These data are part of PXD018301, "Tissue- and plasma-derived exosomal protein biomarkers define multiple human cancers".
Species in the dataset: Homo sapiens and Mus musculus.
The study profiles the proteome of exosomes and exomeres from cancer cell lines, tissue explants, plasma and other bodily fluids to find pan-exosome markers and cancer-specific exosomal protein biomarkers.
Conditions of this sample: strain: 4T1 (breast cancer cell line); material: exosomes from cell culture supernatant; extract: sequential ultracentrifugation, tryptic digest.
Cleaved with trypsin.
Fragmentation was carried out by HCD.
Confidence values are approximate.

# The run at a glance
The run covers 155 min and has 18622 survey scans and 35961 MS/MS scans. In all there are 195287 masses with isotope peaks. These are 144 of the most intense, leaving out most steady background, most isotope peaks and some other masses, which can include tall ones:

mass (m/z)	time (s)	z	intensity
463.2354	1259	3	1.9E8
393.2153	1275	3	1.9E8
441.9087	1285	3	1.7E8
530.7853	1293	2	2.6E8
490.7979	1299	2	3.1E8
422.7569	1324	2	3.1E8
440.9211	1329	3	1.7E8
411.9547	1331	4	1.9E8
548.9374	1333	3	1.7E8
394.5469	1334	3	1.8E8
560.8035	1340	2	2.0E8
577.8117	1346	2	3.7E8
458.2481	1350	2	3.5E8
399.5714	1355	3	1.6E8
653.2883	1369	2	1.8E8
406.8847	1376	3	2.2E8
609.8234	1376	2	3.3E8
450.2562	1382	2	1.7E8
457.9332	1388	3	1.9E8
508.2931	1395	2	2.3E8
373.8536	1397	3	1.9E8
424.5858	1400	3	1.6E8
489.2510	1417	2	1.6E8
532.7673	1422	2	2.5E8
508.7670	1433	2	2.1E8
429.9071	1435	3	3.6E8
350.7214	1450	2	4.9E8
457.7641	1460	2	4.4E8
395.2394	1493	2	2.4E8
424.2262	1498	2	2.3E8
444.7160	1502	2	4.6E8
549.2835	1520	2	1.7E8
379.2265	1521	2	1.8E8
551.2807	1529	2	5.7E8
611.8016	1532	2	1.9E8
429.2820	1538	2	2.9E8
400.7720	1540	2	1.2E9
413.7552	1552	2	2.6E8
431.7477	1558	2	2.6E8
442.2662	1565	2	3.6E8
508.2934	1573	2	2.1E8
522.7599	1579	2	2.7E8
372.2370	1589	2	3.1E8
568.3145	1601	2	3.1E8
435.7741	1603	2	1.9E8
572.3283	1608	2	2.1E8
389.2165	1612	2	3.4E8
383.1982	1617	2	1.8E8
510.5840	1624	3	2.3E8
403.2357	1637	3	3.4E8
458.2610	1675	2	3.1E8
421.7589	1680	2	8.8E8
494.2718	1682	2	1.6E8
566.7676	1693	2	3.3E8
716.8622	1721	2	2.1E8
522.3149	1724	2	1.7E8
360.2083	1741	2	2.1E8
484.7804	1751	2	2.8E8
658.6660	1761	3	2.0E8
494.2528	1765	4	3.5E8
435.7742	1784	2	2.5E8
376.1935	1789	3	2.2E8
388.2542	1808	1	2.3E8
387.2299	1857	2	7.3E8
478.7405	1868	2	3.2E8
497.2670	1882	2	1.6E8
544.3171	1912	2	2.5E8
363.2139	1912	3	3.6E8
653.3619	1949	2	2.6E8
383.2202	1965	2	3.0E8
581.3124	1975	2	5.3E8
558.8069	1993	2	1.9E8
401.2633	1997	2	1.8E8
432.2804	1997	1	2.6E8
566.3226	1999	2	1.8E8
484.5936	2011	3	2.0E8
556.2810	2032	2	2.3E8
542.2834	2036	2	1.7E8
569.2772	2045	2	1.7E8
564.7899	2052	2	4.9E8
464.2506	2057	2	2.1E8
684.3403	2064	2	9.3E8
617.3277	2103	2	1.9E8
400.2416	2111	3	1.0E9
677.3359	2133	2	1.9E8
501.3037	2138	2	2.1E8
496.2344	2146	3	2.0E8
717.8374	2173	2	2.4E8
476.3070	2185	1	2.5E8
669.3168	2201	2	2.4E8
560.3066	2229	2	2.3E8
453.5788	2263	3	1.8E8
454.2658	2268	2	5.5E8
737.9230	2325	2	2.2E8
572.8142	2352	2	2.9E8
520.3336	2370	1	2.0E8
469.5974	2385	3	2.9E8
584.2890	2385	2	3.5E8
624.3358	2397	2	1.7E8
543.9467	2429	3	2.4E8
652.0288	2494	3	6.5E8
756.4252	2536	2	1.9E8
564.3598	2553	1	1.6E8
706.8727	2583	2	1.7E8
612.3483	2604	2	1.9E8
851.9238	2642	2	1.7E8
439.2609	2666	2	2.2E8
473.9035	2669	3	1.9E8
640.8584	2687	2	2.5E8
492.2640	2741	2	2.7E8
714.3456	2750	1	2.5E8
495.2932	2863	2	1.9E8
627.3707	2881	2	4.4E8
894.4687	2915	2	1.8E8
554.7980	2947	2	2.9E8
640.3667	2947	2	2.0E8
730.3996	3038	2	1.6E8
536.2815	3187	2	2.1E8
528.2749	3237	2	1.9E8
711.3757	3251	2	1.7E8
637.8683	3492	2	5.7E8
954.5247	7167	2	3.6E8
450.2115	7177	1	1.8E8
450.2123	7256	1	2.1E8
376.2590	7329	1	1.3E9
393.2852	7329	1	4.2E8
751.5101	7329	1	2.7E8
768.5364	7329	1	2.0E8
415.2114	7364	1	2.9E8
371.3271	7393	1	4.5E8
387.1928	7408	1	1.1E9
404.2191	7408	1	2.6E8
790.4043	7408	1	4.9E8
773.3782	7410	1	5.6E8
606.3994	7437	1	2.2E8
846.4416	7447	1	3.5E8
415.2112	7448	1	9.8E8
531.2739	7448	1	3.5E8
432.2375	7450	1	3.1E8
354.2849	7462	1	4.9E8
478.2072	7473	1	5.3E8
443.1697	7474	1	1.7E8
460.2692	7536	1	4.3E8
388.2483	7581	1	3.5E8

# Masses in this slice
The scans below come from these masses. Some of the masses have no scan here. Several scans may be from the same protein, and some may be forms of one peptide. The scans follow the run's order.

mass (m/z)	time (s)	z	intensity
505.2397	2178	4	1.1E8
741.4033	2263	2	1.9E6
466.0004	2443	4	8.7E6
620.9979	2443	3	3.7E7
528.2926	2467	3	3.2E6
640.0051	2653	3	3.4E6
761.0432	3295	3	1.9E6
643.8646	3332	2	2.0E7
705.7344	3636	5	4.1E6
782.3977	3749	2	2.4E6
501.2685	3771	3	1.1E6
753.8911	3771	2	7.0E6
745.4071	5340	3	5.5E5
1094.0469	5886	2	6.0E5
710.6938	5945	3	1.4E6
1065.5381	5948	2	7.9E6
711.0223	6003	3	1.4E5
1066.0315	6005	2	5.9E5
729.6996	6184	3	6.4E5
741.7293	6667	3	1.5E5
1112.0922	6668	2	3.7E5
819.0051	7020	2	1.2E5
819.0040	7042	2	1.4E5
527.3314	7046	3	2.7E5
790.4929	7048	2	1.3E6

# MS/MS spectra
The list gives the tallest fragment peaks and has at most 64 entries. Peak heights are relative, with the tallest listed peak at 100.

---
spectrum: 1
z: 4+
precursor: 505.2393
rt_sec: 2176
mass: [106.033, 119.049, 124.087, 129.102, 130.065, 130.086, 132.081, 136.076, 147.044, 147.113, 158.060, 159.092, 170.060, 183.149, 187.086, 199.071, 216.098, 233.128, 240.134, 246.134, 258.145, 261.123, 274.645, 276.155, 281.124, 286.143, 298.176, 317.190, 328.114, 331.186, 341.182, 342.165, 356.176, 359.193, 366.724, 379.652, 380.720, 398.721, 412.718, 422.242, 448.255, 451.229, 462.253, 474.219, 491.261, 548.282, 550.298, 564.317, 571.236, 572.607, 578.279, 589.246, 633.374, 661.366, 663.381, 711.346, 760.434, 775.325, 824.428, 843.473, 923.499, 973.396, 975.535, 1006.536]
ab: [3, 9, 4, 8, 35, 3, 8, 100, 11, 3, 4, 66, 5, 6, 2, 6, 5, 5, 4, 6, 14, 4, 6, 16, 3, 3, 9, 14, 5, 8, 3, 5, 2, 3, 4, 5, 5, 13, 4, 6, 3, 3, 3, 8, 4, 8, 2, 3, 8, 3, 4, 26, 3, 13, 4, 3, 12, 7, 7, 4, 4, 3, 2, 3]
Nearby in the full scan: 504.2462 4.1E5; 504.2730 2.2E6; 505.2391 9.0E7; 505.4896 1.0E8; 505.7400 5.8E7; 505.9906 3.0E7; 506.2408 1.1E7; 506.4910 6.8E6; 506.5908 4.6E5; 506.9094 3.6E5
Identified fragments: nothing assigned
ID: not identified

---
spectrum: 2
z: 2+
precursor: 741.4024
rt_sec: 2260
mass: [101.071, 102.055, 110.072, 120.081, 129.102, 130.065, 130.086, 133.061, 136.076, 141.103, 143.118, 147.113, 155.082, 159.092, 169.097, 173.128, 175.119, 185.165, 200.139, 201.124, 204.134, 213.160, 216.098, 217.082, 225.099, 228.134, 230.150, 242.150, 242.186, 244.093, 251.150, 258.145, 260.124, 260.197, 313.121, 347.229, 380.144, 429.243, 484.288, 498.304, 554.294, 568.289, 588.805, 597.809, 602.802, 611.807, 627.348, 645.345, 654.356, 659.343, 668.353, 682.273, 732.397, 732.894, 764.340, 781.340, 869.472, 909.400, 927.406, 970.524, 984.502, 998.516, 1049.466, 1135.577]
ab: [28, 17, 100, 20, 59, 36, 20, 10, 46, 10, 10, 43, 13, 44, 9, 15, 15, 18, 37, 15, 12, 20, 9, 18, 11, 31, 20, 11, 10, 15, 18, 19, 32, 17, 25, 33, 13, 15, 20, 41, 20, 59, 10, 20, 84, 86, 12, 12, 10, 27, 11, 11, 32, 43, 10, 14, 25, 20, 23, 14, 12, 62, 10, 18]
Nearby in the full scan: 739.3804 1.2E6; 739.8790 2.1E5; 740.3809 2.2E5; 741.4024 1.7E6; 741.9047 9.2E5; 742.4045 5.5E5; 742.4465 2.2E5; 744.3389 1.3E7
Identified fragments: 102.055 = Imm-E | 110.072 = Imm-H | 129.102 = y1-H2O | 130.086 = y1-NH3 | 147.113 = y1 | 173.128 = SI-CO internal | 201.124 = SI internal | 225.099 = HS internal | 242.186 = y2-H2O | 260.197 = y2 | 347.229 = y3 | 484.288 = y4 | 498.304 = b4 | 568.289 = b9++ | 597.809 = y10-H2O++ | 602.802 = b10-H2O++ | 611.807 = b10++ | 627.348 = b5 | 659.343 = b11-H2O++ | 668.353 = b11++ | 732.397 = precursor-H2O++ | 732.894 = precursor-NH3++ | 869.472 = b7 | 970.524 = a8 | 984.502 = y8 | 998.516 = b8 | 1135.577 = b9
ID: RILDEIEEHSIK, secure
Protein: Septin-2 (Septin2, P42208)

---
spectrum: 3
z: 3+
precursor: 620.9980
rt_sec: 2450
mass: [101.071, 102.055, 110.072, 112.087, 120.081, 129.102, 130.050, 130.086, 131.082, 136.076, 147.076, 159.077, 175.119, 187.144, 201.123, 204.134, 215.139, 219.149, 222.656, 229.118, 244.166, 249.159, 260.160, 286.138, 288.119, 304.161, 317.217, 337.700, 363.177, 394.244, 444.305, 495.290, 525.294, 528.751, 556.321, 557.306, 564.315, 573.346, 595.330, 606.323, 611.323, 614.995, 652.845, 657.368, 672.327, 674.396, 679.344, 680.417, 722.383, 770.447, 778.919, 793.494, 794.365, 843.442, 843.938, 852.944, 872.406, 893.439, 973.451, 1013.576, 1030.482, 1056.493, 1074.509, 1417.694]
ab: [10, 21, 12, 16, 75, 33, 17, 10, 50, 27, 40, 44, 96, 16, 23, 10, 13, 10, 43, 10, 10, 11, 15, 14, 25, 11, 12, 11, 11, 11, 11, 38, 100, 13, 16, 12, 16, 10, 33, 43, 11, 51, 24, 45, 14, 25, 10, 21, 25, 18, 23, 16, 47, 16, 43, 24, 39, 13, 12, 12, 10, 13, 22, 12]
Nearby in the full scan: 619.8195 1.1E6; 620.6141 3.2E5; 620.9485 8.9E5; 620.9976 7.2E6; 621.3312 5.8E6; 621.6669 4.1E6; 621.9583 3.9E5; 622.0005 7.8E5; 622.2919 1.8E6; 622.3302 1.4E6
Identified fragments: 102.055 = Imm-E | 112.087 = Imm-R-NH3 | 131.082 = a2 | 159.077 = b2 | 175.119 = y1 | 187.144 = TL-CO internal | 215.139 = TL internal | 222.656 = y3++ | 288.119 = b3 | 337.700 = y5++ | 394.244 = y6++ | 444.305 = y3 | 495.290 = y8++ | 525.294 = y13+++ | 528.751 = b10-H2O++ | 556.321 = y4-NH3 | 557.306 = b5 | 573.346 = y4 | 595.330 = y10++ | 614.995 = precursor-H2O+++ | 652.845 = y11++ | 657.368 = y5-NH3 | 672.327 = b6 | 674.396 = y5 | 722.383 = y12-NH3++ | 770.447 = y6-NH3 | 778.919 = y13-NH3++ | 843.442 = y14-NH3++ | 843.938 = b15++ | 872.406 = b8 | 973.451 = b9 | 1056.493 = b10-H2O | 1074.509 = b10 | 1417.694 = b13
ID: SAEIRDAETTLTELRR, secure
Protein: Keratin, type I cytoskeletal 18 (Krt18, P05784) (or a close relative)

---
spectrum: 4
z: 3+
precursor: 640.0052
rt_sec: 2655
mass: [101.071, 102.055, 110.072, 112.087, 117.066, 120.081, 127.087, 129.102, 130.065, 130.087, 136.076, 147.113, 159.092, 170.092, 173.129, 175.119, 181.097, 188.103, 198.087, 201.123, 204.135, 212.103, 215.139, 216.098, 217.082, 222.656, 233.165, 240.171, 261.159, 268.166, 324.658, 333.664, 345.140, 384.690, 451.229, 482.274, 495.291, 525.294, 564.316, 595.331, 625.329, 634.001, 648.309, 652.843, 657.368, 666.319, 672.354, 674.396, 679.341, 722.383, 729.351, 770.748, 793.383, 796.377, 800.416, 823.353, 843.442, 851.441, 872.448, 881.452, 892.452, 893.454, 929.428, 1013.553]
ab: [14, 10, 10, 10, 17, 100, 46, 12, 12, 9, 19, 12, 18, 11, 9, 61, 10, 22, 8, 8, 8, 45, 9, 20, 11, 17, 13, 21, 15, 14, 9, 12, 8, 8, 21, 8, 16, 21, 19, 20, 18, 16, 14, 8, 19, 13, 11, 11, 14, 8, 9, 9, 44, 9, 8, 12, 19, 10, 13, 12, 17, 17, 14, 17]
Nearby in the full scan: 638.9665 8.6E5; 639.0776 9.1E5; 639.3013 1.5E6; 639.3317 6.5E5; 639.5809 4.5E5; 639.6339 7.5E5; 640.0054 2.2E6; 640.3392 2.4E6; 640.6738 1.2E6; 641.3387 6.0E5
Compared with scan 3, this peptide measures about 57.02 Da heavier. Shared peaks include scan 3's y1, y3++, y5, y8++, y10++, y11++ and y13+++. Moved by the same mass, divided by the ion's charge: scan 3's b2 to 216.098, b3 to 345.140, b6 to 729.351, b8 to 929.428, b15++ to 872.448.
Identified fragments: 102.055 = Imm-E | 112.087 = Imm-R-NH3 | 117.066 = a1 | 175.119 = y1 | 188.103 = a2 | 198.087 = b2-H2O | 216.098 = b2 | 222.656 = y3++ | 345.140 = b3 | 495.291 = y8++ | 525.294 = y13+++ | 595.331 = y10++ | 634.001 = precursor-H2O+++ | 652.843 = y11++ | 657.368 = y5-NH3 | 674.396 = y5 | 722.383 = y12-NH3++ | 729.351 = b6 | 843.442 = y14-NH3++ | 872.448 = b15++ | 929.428 = b8
ID: [+57.0215]-SAEIRDAETTLTELRR, favoured
Protein: Keratin, type I cytoskeletal 18 (Krt18, P05784) (or a close relative), if the peptide is right

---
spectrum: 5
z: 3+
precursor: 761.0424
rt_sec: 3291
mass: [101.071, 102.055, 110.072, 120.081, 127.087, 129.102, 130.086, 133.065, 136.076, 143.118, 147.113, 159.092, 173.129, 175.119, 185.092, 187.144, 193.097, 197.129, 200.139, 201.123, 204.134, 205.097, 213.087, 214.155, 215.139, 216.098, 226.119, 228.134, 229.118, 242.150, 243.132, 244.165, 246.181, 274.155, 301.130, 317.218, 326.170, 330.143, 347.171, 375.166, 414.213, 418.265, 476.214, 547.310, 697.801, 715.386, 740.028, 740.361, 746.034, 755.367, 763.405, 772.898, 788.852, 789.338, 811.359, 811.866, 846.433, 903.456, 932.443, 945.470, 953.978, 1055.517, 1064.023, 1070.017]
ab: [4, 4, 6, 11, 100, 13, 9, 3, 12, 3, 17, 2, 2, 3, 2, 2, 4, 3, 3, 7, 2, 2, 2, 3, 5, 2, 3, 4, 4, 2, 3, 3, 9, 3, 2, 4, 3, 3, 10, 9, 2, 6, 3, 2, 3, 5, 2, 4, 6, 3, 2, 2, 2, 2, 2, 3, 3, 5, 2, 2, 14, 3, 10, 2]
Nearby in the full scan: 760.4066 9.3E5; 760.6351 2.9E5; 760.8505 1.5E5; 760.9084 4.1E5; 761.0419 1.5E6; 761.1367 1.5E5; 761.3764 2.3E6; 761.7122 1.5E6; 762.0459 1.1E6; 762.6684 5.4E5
Identified fragments: 101.071 = Imm-Q | 102.055 = Imm-E | 129.102 = y1-H2O | 130.086 = y1-NH3 | 147.113 = y1 | 246.181 = y2 | 414.213 = b7-NH3++ | 715.386 = b6 | 903.456 = y15++
ID: KESEKLEQQDDEVTM[+15.9949]VQVK isolated at M+2, uncertain; HTKEFPTDAFGDIQFETLGK, outside chance
More than one sequence is compatible with the scan.
Protein: Rap guanine nucleotide exchange factor 5 (Rapgef5, Q8C0Q9), if the peptide is right

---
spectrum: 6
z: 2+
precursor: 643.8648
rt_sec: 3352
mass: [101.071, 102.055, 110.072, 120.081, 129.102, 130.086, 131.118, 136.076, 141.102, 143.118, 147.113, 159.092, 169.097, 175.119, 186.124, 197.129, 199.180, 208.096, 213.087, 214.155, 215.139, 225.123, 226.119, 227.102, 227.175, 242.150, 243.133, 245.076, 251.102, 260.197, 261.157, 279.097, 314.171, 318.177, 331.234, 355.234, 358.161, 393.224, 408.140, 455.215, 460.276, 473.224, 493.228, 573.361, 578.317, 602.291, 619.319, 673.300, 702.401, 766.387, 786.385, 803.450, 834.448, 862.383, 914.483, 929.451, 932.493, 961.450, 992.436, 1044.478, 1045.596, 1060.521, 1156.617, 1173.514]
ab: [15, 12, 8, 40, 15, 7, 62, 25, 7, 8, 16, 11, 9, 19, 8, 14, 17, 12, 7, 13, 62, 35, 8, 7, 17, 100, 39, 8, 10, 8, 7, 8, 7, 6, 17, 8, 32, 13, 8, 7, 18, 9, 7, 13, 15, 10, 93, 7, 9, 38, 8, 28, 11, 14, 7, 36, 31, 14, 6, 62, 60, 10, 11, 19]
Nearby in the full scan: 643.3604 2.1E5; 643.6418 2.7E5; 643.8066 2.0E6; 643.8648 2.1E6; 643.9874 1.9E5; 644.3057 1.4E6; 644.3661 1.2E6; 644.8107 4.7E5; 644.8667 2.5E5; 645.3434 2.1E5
Identified fragments: 101.071 = Imm-Q | 102.055 = Imm-E | 129.102 = y1-H2O | 130.086 = y1-NH3 | 147.113 = y1 | 214.155 = a2 | 225.123 = b2-NH3 | 242.150 = b2 | 260.197 = y2 | 314.171 = IEA internal | 331.234 = y3 | 355.234 = b3 | 393.224 = y7-H2O++ | 460.276 = y4 | 473.224 = LETE internal | 573.361 = y5 | 578.317 = y10-H2O++ | 702.401 = y6 | 803.450 = y7 | 914.483 = y8-H2O | 932.493 = y8 | 1156.617 = y10-NH3
ID: LQLETEIEALK, secure
Protein: Keratin, type I cytoskeletal 18 (Krt18, P05784) (or a close relative)
Another precursor seems to contribute: IEDYFPEFAR/2 at m/z 643.81, with 175.119 = y1 | 243.133 = b2 | 358.161 = b3 | 619.319 = y5 | 766.387 = y6 | 929.451 = y7 | 1044.478 = y8 | 1173.514 = y9

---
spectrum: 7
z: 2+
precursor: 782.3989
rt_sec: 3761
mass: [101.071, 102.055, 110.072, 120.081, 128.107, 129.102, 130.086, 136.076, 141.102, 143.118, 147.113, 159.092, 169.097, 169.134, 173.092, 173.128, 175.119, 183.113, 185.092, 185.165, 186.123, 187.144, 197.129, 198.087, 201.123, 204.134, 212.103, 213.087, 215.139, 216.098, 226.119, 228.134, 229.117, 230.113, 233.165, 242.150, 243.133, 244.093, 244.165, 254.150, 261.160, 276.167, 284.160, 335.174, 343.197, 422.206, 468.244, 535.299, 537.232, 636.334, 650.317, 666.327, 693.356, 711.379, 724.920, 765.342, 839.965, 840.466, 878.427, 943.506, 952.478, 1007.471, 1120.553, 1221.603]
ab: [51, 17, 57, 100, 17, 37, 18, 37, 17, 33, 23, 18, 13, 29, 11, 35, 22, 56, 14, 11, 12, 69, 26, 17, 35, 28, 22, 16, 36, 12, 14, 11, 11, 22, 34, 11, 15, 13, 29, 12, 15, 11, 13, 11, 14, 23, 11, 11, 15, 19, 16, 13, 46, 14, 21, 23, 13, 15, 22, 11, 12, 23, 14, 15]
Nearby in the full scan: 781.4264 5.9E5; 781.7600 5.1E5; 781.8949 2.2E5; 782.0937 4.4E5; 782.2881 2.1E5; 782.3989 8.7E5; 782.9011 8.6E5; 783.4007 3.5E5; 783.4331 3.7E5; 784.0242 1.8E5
Identified fragments: 101.071 = Imm-Q | 102.055 = Imm-E | 129.102 = y1-H2O | 130.086 = y1-NH3 | 147.113 = y1 | 187.144 = a2 | 197.129 = b2-H2O | 215.139 = b2 | 335.174 = y2 | 343.197 = b3 | 422.206 = y3 | 537.232 = y4 | 650.317 = y5 | 666.327 = y11-H2O++ | 765.342 = y6 | 878.427 = y7 | 1007.471 = y8 | 1120.553 = y9 | 1221.603 = y10
ID: TLQTLEIDLDSM[+57.0215]K, favoured
Protein: Keratin, type I cytoskeletal 18 (Krt18, P05784) (or a close relative), if the peptide is right

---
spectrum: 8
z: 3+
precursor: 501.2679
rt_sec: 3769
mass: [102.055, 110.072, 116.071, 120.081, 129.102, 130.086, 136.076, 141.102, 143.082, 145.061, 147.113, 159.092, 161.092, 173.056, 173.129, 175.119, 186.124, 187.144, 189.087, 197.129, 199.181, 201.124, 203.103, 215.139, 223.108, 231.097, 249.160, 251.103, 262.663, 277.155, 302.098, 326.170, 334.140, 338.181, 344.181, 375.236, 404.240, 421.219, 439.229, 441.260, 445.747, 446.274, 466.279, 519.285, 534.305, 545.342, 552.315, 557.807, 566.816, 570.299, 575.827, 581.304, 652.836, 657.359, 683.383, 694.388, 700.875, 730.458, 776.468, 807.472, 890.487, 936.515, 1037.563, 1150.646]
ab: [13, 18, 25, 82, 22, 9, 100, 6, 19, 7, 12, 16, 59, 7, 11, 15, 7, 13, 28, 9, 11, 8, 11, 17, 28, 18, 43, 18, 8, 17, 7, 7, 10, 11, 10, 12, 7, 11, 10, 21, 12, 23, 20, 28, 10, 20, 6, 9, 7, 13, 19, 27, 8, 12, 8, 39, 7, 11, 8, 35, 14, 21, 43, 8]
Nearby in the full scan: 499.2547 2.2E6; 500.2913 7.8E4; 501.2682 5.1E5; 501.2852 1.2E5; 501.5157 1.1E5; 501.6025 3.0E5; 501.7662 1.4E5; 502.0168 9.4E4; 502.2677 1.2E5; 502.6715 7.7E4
Identified fragments: 102.055 = Imm-E | 129.102 = y1-H2O | 130.086 = y1-NH3 | 136.076 = Imm-Y | 147.113 = y1 | 161.092 = a2 | 187.144 = LT-CO internal | 189.087 = b2 | 197.129 = LT-H2O internal | 203.103 = TE-CO internal | 215.139 = LT internal | 223.108 = SY-CO internal | 231.097 = TE internal | 249.160 = YL-CO internal | 251.103 = SY internal | 277.155 = YL internal | 326.170 = LTE-H2O internal | 334.140 = b3-H2O | 344.181 = LTE internal | 404.240 = y6++ | 466.279 = y3 | 519.285 = y8++ | 566.816 = y9-H2O++ | 575.827 = y9++ | 581.304 = y4 | 657.359 = y10++ | 694.388 = y5 | 700.875 = y11++ | 807.472 = y6 | 936.515 = y7 | 1037.563 = y8 | 1150.646 = y9
ID: TSYLTELIDRYK, secure
Protein: Serine/threonine-protein kinase 24 (Stk24, Q99KH8)

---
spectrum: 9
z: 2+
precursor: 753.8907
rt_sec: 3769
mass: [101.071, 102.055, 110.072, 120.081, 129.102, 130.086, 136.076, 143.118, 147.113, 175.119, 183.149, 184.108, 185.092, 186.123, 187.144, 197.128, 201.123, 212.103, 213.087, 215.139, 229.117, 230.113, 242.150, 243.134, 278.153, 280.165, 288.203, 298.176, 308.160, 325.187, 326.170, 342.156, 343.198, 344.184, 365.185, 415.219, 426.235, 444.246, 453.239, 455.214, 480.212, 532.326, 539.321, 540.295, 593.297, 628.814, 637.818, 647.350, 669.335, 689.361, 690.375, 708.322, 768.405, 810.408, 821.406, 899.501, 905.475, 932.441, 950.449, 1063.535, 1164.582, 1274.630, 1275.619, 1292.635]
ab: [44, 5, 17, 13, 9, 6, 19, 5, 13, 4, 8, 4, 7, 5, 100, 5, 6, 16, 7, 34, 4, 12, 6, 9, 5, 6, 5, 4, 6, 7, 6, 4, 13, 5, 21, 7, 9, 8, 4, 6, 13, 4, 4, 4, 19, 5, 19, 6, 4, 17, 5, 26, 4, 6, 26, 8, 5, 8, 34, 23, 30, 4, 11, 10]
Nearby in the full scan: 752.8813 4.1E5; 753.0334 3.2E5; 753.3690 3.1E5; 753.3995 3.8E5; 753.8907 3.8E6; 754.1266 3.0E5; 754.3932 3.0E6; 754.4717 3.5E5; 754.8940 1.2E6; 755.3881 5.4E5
Identified fragments: 101.071 = Imm-Q | 102.055 = Imm-E | 129.102 = y1-H2O | 130.086 = y1-NH3 | 147.113 = y1 | 187.144 = a2 | 197.128 = b2-H2O | 201.123 = ID-CO internal | 212.103 = QT-H2O internal | 215.139 = b2 | 229.117 = ID internal | 230.113 = QT internal | 242.150 = LQ internal | 243.134 = LE internal | 278.153 = y2 | 325.187 = b3-H2O | 326.170 = b3-NH3 | 343.198 = b3 | 344.184 = TLE internal | 365.185 = y3 | 426.235 = b4-H2O | 444.246 = b4 | 480.212 = y4 | 539.321 = b5-H2O | 593.297 = y5 | 637.818 = y11-H2O++ | 708.322 = y6 | 821.406 = y7 | 932.441 = y8-H2O | 950.449 = y8 | 1063.535 = y9 | 1164.582 = y10 | 1274.630 = y11-H2O | 1275.619 = y11-NH3 | 1292.635 = y11
ID: TLQTLEIDLDSMK, secure
Protein: Keratin, type I cytoskeletal 18 (Krt18, P05784) (or a close relative)

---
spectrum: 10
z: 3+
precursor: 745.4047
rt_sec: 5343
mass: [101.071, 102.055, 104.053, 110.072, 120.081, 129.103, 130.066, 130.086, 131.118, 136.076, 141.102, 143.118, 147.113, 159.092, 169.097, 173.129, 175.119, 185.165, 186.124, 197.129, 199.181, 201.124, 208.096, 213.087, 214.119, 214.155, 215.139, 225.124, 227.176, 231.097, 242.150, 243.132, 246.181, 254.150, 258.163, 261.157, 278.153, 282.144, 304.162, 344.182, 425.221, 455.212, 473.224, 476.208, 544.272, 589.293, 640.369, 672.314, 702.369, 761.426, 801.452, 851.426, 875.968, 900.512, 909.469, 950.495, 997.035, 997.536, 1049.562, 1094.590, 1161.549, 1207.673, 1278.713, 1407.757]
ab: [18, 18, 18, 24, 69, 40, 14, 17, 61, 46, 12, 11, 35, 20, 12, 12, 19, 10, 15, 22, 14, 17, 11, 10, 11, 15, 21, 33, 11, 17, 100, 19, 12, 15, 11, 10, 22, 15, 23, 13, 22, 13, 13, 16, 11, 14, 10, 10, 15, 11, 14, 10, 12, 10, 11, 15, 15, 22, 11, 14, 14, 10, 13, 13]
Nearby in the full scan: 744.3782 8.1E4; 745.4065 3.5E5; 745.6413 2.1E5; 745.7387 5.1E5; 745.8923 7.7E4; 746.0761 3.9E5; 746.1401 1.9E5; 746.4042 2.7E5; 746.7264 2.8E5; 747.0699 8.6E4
Relative to scan 6, this peptide measures about 947.48 Da heavier. The peaks in common include that scan's b2 and y1. Shifted by that mass: that scan's y2 to 1207.673 (y9 here), y3 to 1278.713 (y10 here), y4 to 1407.757 (y11 here).
Identified fragments: 101.071 = Imm-Q | 102.055 = Imm-E | 104.053 = Imm-M | 120.081 = Imm-F | 129.103 = y1-H2O | 130.086 = y1-NH3 | 147.113 = y1 | 214.155 = a2 | 225.124 = b2-NH3 | 242.150 = b2 | 278.153 = y2 | 344.182 = LET internal | 425.221 = y3 | 473.224 = LETE internal | 875.968 = y14++ | 909.469 = y7 | 997.035 = y16++ | 997.536 = y16++ isotope | 1094.590 = y8 | 1207.673 = y9 | 1278.713 = y10 | 1407.757 = y11
ID: LQLETEIEALK[+57.0215]EELLFMK, favoured
Protein: Keratin, type I cytoskeletal 18 (Krt18, P05784) (or a close relative), if the peptide is right

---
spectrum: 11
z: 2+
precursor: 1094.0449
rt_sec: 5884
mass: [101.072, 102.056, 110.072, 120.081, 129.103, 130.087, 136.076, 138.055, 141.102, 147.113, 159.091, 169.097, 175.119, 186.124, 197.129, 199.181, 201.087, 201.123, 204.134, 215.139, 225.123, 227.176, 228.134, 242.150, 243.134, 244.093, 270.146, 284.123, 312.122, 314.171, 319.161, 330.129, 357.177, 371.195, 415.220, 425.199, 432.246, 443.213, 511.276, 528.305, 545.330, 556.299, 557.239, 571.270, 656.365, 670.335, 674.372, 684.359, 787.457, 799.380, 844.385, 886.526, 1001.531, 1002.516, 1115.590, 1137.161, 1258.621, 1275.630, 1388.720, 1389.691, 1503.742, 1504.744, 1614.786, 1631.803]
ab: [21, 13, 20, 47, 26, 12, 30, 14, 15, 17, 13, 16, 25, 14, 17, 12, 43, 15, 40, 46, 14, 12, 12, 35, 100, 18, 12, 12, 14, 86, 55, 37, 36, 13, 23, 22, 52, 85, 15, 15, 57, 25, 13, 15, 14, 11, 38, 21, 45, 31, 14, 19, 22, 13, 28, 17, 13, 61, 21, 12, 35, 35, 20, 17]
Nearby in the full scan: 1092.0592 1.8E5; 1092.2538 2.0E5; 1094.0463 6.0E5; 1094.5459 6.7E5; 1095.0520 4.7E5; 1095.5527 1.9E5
Identified fragments: 101.072 = Imm-Q | 102.056 = Imm-E | 129.103 = y1-H2O | 130.087 = y1-NH3 | 147.113 = y1 | 199.181 = LL-CO internal | 201.087 = EA internal | 215.139 = a2 | 225.123 = b2-H2O | 227.176 = LL internal | 242.150 = LQ internal | 243.134 = b2 | 244.093 = QD internal | 314.171 = b3 | 319.161 = y2 | 330.129 = EAE internal | 357.177 = LQD internal | 371.195 = ELQ internal | 415.220 = y3-NH3 | 425.199 = b4-H2O | 432.246 = y3 | 443.213 = b4 | 528.305 = y4-NH3 | 545.330 = y4 | 556.299 = b5 | 656.365 = y5-H2O | 674.372 = y5 | 684.359 = b6 | 787.457 = y6 | 799.380 = b7 | 886.526 = y7 | 1115.590 = y9 | 1275.630 = y10 | 1388.720 = y11 | 1503.742 = y12 | 1504.744 = y12 isotope | 1614.786 = y13-NH3 | 1631.803 = y13
ID: IEAELQDIC[+57.0215]NDVLELLD[+57.0215]K, favoured; IEAELQDIC[+57.0215]NDVLELLDK[+57.0215], outside chance
The site of the modification is ambiguous.
Protein: 14-3-3 protein beta/alpha (Ywhab, Q9CQV8), if the peptide is right

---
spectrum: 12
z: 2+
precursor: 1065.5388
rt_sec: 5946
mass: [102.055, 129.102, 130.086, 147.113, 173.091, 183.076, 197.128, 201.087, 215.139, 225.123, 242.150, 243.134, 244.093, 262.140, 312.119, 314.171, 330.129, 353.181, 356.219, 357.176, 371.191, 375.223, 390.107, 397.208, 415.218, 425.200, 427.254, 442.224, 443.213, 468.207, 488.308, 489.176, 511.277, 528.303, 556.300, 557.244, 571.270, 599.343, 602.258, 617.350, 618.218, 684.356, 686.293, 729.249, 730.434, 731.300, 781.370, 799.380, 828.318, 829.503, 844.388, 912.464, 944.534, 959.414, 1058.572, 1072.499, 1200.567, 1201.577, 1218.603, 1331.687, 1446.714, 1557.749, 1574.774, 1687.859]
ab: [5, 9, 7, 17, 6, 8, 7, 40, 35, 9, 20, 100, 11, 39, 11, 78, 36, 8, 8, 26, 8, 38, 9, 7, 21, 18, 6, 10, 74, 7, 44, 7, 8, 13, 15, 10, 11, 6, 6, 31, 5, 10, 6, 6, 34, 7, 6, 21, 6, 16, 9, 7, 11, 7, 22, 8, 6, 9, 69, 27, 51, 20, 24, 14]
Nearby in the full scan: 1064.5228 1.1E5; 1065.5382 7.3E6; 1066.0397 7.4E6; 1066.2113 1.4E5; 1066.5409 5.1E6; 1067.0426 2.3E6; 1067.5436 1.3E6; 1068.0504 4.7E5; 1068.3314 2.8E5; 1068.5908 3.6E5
Identified fragments: 102.055 = Imm-E | 129.102 = y1-H2O | 130.086 = y1-NH3 | 147.113 = y1 | 173.091 = EA-CO internal | 183.076 = EA-H2O internal | 201.087 = EA internal | 215.139 = a2 | 225.123 = b2-H2O | 242.150 = LQ internal | 243.134 = b2 | 244.093 = QD internal | 262.140 = y2 | 312.119 = EAE-H2O internal | 314.171 = b3 | 330.129 = EAE internal | 353.181 = ELQ-H2O internal | 356.219 = LEL internal | 357.176 = LQD internal | 371.191 = ELQ internal | 375.223 = y3 | 390.107 = C[+57.0215]ND internal | 415.218 = a4 | 425.200 = b4-H2O | 443.213 = b4 | 488.308 = y4 | 489.176 = C[+57.0215]NDV internal | 528.303 = a5 | 556.300 = b5 | 599.343 = y5-H2O | 617.350 = y5 | 684.356 = b6 | 730.434 = y6 | 781.370 = b7-H2O | 799.380 = b7 | 829.503 = y7 | 912.464 = b8 | 944.534 = y8 | 1058.572 = y9 | 1072.499 = b9 | 1201.577 = y10-NH3 | 1218.603 = y10 | 1331.687 = y11 | 1446.714 = y12 | 1557.749 = y13-NH3 | 1574.774 = y13 | 1687.859 = y14
ID: IEAELQDIC[+57.0215]NDVLELLDK, secure
Protein: 14-3-3 protein beta/alpha (Ywhab, Q9CQV8)

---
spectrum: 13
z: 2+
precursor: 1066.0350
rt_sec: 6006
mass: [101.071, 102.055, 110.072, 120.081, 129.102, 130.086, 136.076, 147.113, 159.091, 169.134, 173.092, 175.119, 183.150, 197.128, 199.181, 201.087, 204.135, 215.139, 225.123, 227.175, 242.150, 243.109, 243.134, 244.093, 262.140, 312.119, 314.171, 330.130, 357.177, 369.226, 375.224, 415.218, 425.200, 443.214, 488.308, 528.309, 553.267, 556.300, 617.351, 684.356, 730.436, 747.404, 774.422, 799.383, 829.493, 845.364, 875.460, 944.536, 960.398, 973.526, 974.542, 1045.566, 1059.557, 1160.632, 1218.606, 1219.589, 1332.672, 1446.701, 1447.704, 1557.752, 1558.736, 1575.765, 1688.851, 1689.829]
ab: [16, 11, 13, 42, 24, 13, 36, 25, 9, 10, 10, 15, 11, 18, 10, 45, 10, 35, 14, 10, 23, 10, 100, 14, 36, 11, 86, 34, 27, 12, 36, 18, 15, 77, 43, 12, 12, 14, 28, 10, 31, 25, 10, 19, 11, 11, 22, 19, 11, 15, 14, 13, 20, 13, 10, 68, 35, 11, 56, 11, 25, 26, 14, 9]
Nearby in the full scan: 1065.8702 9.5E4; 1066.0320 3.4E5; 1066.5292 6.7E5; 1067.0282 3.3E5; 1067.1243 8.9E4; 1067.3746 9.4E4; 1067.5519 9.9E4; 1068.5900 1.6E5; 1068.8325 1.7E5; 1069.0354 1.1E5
Relative to scan 12, the neutral mass is about 0.99 Da heavier. Shared peaks include that scan's b7, y1, y2, y3, y4, y5, y6 and y8. Shifted by that mass: scan 12's y9 to 1059.557, y10 to 1219.589, y11 to 1332.672, y12 to 1447.704, y13 to 1575.765.
Identified fragments: 101.071 = Imm-Q | 102.055 = Imm-E | 129.102 = y1-H2O | 130.086 = y1-NH3 | 147.113 = y1 | 173.092 = EA-CO internal | 199.181 = LL-CO internal | 201.087 = EA internal | 215.139 = a2 | 225.123 = b2-H2O | 227.175 = LL internal | 242.150 = LQ internal | 243.134 = b2 | 244.093 = QD internal | 262.140 = y2 | 312.119 = EAE-H2O internal | 314.171 = b3 | 330.130 = EAE internal | 357.177 = LQD internal | 375.224 = y3 | 415.218 = a4 | 425.200 = b4-H2O | 443.214 = b4 | 488.308 = y4 | 556.300 = b5 | 617.351 = y5 | 684.356 = b6 | 730.436 = y6 | 799.383 = b7 | 944.536 = y8 | 1059.557 = y9 | 1219.589 = y10 | 1332.672 = y11 | 1447.704 = y12 | 1557.752 = y13-H2O | 1558.736 = y13-NH3 | 1575.765 = y13 | 1688.851 = y14
ID: IEAELQDIC[+57.0215]N[+0.9840]DVLELLDK, probable
Protein: 14-3-3 protein beta/alpha (Ywhab, Q9CQV8)

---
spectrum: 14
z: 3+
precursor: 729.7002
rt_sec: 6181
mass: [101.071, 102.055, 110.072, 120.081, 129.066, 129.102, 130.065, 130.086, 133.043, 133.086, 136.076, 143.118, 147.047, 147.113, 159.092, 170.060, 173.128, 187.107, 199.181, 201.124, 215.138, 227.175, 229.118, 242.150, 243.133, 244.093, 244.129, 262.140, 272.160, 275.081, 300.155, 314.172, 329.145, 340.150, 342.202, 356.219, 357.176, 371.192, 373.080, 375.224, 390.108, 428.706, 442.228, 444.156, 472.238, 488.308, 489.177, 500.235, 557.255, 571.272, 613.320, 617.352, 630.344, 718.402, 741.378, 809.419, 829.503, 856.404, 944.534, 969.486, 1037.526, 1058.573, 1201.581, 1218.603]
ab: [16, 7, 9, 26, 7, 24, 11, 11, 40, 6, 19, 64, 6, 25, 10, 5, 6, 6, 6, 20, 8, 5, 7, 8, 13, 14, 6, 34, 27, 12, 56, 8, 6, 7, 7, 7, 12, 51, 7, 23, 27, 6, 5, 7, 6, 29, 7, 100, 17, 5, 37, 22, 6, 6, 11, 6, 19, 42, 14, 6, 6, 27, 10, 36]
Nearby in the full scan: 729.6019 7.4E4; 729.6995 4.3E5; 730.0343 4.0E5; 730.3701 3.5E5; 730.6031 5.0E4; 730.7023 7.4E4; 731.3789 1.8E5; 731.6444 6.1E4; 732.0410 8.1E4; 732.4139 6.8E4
Compared with scan 12, the neutral mass is about 57.02 Da heavier. Recurring here: scan 12's y2, y3, y4, y5, y7, y8, y9 and y10. Moved by the same mass: that scan's b2 to 300.155, b3 to 371.192, b4 to 500.235, b5 to 613.320, b6 to 741.378.
Identified fragments: 101.071 = Imm-Q | 102.055 = Imm-E | 129.102 = y1-H2O | 130.086 = y1-NH3 | 133.043 = Imm-C(cam) | 143.118 = a1 | 147.113 = y1 | 199.181 = LL-CO internal | 201.124 = DI-CO internal | 215.138 = EL-CO internal | 227.175 = LL internal | 229.118 = DI internal | 242.150 = LQ internal | 243.133 = EL internal | 244.093 = QD internal | 244.129 = y2-H2O | 262.140 = y2 | 272.160 = a2 | 275.081 = C[+57.0215]N internal | 300.155 = b2 | 314.172 = AEL internal | 329.145 = NDV internal | 342.202 = VLE internal | 356.219 = LEL internal | 357.176 = LQD internal | 371.192 = b3 | 375.224 = y3 | 390.108 = C[+57.0215]ND internal | 442.228 = AELQ internal | 472.238 = a4 | 488.308 = y4 | 489.177 = C[+57.0215]NDV internal | 500.235 = b4 | 613.320 = b5 | 617.352 = y5 | 741.378 = b6 | 829.503 = y7 | 856.404 = b7 | 944.534 = y8 | 969.486 = b8 | 1058.573 = y9 | 1201.581 = y10-NH3 | 1218.603 = y10
ID: [+57.0215]-IEAELQDIC[+57.0215]NDVLELLDK, favoured
Protein: 14-3-3 protein beta/alpha (Ywhab, Q9CQV8), if the peptide is right

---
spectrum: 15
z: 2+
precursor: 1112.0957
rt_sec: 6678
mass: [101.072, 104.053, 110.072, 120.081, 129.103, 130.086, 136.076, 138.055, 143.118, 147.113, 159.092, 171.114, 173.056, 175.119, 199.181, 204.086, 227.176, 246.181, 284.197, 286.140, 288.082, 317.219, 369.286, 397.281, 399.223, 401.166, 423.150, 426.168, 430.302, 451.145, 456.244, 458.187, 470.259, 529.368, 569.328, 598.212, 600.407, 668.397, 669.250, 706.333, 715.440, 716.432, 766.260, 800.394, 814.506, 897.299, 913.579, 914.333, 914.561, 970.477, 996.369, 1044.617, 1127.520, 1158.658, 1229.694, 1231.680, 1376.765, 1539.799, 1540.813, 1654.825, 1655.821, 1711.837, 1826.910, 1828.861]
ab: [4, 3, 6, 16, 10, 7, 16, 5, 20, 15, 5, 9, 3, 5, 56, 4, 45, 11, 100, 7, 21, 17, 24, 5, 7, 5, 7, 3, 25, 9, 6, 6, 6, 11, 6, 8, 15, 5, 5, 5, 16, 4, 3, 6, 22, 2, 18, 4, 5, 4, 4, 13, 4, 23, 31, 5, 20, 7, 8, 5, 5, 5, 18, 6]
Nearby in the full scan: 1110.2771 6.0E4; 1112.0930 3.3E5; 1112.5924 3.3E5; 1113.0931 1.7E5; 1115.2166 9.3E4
Identified fragments: 104.053 = Imm-M | 120.081 = Imm-F | 129.103 = y1-H2O | 130.086 = y1-NH3 | 136.076 = Imm-Y | 143.118 = IG-CO internal | 147.113 = y1 | 171.114 = IG internal | 173.056 = N[+0.9840]G internal | 199.181 = a2 | 227.176 = b2 | 246.181 = y2 | 284.197 = b3 | 286.140 = GIN[+0.9840] internal | 288.082 = N[+0.9840]GD internal | 317.219 = y3 | 369.286 = a4 | 397.281 = b4 | 399.223 = IGIN[+0.9840] internal | 401.166 = IN[+0.9840]GD internal | 426.168 = DYF internal | 430.302 = y4 | 451.145 = N[+0.9840]GDY internal | 529.368 = y5 | 569.328 = b6 | 600.407 = y6 | 715.440 = y7 | 814.506 = y8 | 913.579 = y9 | 1044.617 = y10 | 1158.658 = y11 | 1229.694 = y12 | 1376.765 = y13 | 1539.799 = y14 | 1540.813 = y14 isotope | 1654.825 = y15 | 1655.821 = y15 isotope | 1826.910 = y17
ID: IIGIN[+0.9840]GDYFANMVVDAVLAVK, probable
Protein: T-complex protein 1 subunit alpha (Tcp1, P11983)

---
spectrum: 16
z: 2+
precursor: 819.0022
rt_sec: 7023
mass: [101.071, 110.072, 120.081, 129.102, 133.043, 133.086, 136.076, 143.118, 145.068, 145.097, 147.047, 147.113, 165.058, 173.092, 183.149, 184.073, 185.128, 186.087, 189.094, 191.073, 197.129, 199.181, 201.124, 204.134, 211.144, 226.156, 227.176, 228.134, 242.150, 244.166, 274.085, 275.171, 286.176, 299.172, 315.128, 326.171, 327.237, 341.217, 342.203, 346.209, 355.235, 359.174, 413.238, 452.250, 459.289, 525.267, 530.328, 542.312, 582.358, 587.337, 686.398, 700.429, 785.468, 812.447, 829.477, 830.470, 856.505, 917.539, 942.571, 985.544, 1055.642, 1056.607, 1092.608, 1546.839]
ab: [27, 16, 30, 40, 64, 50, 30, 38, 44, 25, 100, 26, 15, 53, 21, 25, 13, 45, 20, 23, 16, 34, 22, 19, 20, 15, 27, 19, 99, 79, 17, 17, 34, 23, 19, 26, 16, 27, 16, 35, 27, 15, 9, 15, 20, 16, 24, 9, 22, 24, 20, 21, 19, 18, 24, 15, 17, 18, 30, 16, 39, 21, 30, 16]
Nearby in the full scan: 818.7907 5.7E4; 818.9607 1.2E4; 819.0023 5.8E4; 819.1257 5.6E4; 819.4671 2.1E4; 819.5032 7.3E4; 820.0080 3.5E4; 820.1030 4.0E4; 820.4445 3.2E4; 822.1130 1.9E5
Identified fragments: nothing assigned
ID: unknown

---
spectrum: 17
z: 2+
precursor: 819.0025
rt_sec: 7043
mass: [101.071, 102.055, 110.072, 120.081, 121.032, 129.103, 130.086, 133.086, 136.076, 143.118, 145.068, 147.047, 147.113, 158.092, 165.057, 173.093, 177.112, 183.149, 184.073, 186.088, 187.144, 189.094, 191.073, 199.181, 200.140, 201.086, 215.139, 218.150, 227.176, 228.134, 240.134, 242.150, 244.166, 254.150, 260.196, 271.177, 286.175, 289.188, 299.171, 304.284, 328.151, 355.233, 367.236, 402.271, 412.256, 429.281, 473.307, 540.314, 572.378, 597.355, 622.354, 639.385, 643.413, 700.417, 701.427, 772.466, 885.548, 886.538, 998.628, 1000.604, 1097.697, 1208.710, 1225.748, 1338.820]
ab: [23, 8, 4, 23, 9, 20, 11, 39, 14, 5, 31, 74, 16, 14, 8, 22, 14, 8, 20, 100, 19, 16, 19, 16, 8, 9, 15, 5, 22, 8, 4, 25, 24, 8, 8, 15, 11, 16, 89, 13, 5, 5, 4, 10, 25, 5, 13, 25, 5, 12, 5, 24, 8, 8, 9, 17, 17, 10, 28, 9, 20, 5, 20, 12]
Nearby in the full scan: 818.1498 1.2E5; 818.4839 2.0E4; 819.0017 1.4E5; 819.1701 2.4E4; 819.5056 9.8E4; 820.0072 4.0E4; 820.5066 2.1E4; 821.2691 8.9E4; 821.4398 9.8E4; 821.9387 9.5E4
Identified fragments: 101.071 = a1 | 102.055 = Imm-E | 129.103 = y1-H2O | 130.086 = y1-NH3 | 147.113 = y1 | 158.092 = a2 | 173.093 = EA-CO internal | 186.088 = b2 | 199.181 = II-CO internal | 200.140 = y2-H2O | 201.086 = EA internal | 218.150 = y2 | 227.176 = II internal | 228.134 = QV internal | 242.150 = IQ internal | 271.177 = a3 | 289.188 = y3 | 299.171 = b3 | 355.233 = IIQ internal | 402.271 = y4 | 412.256 = b4 | 473.307 = y5 | 540.314 = b5 | 572.378 = y6 | 622.354 = b6-NH3 | 639.385 = b6 | 643.413 = y7 | 772.466 = y8 | 885.548 = y9 | 998.628 = y10 | 1097.697 = y11 | 1208.710 = y12-NH3 | 1225.748 = y12 | 1338.820 = y13
ID: [+57.0215]-AGIIQVLLEAVAIAAK, favoured
Protein: Protein EFR3 homolog A (Efr3a, Q8BG67), if the peptide is right

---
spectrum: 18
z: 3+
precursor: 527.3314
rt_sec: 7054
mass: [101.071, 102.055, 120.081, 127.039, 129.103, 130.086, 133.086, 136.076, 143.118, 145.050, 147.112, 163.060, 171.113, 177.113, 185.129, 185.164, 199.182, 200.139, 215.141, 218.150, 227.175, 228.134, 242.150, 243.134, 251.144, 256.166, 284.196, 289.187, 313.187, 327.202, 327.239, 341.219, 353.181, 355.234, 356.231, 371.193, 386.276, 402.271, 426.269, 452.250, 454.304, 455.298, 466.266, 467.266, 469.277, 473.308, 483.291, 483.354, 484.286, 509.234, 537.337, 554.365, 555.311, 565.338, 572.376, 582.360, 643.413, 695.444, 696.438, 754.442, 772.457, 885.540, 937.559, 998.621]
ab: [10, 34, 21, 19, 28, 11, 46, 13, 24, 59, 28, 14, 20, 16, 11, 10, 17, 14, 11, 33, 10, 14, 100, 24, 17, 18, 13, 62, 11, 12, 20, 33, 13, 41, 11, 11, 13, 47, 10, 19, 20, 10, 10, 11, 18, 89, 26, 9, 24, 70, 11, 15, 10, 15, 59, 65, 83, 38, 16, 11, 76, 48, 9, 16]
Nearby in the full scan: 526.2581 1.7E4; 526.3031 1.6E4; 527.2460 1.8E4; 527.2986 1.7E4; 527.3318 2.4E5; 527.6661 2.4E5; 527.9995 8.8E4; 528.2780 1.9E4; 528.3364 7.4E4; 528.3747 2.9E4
Identified fragments: 101.071 = a2 | 102.055 = Imm-E | 129.103 = y1-H2O | 130.086 = y1-NH3 | 143.118 = GI-CO internal | 147.112 = y1 | 171.113 = GI internal | 185.129 = AI internal | 199.182 = II-CO internal | 200.139 = y2-H2O | 218.150 = y2 | 227.175 = II internal | 228.134 = QV internal | 242.150 = b3 | 243.134 = LE internal | 256.166 = AIA internal | 284.196 = GII internal | 289.187 = y3 | 327.202 = AIAA internal | 327.239 = a4 | 341.219 = IQV internal | 355.234 = b4 | 371.193 = EAVA internal | 402.271 = y4 | 454.304 = IIQV internal | 455.298 = a5 | 466.266 = b5-NH3 | 473.308 = y5 | 483.291 = b5 | 554.365 = a6 | 565.338 = b6-NH3 | 572.376 = y6 | 582.360 = b6 | 643.413 = y7 | 695.444 = b7 | 754.442 = y8-H2O | 772.457 = y8 | 885.540 = y9 | 998.621 = y10
ID: AGIIQVLLEAVAIAAK, secure
Protein: Protein EFR3 homolog A (Efr3a, Q8BG67)

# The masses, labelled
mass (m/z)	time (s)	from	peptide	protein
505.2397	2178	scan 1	unassigned	-
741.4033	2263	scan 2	RILDEIEEHSIK	Septin2
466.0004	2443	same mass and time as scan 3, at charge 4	SAEIRDAETTLTELRR	Krt18 (or a close relative)
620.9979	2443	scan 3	SAEIRDAETTLTELRR	Krt18 (or a close relative)
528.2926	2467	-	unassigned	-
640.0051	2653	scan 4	[+57.0215]-SAEIRDAETTLTELRR (uncertain)	Krt18 (or a close relative), if the peptide is right
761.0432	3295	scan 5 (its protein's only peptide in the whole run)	KESEKLEQQDDEVTM[+15.9949]VQVK isolated at M+2 (uncertain)	Rapgef5, if the peptide is right (rests on one peptide)
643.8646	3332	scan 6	LQLETEIEALK	Krt18 (or a close relative)
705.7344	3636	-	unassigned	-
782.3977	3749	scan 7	TLQTLEIDLDSM[+57.0215]K (uncertain)	Krt18 (or a close relative), if the peptide is right
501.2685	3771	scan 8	TSYLTELIDRYK	Stk24
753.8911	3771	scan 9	TLQTLEIDLDSMK	Krt18 (or a close relative)
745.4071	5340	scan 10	LQLETEIEALK[+57.0215]EELLFMK (uncertain)	Krt18 (or a close relative), if the peptide is right
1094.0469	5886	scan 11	IEAELQDIC[+57.0215]NDVLELLD[+57.0215]K (uncertain)	Ywhab, if the peptide is right
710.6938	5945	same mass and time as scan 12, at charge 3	IEAELQDIC[+57.0215]NDVLELLDK	Ywhab
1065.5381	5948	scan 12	IEAELQDIC[+57.0215]NDVLELLDK	Ywhab
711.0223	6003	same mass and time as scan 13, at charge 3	IEAELQDIC[+57.0215]N[+0.9840]DVLELLDK	Ywhab
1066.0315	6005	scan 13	IEAELQDIC[+57.0215]N[+0.9840]DVLELLDK	Ywhab
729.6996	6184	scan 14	[+57.0215]-IEAELQDIC[+57.0215]NDVLELLDK (uncertain)	Ywhab, if the peptide is right
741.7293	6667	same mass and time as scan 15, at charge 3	IIGIN[+0.9840]GDYFANMVVDAVLAVK	Tcp1
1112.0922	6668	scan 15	IIGIN[+0.9840]GDYFANMVVDAVLAVK	Tcp1
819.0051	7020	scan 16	unassigned	-
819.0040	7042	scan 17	[+57.0215]-AGIIQVLLEAVAIAAK (uncertain)	Efr3a, if the peptide is right
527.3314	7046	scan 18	AGIIQVLLEAVAIAAK	Efr3a
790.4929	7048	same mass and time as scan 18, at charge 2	AGIIQVLLEAVAIAAK	Efr3a

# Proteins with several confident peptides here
- Scans 3, 6 and 9: 3 peptides of Keratin, type I cytoskeletal 18 (Krt18, P05784). These scans cover residues 190-200 and 279-307 of its 423 residues. Scans 4, 7 and 10 may belong here too.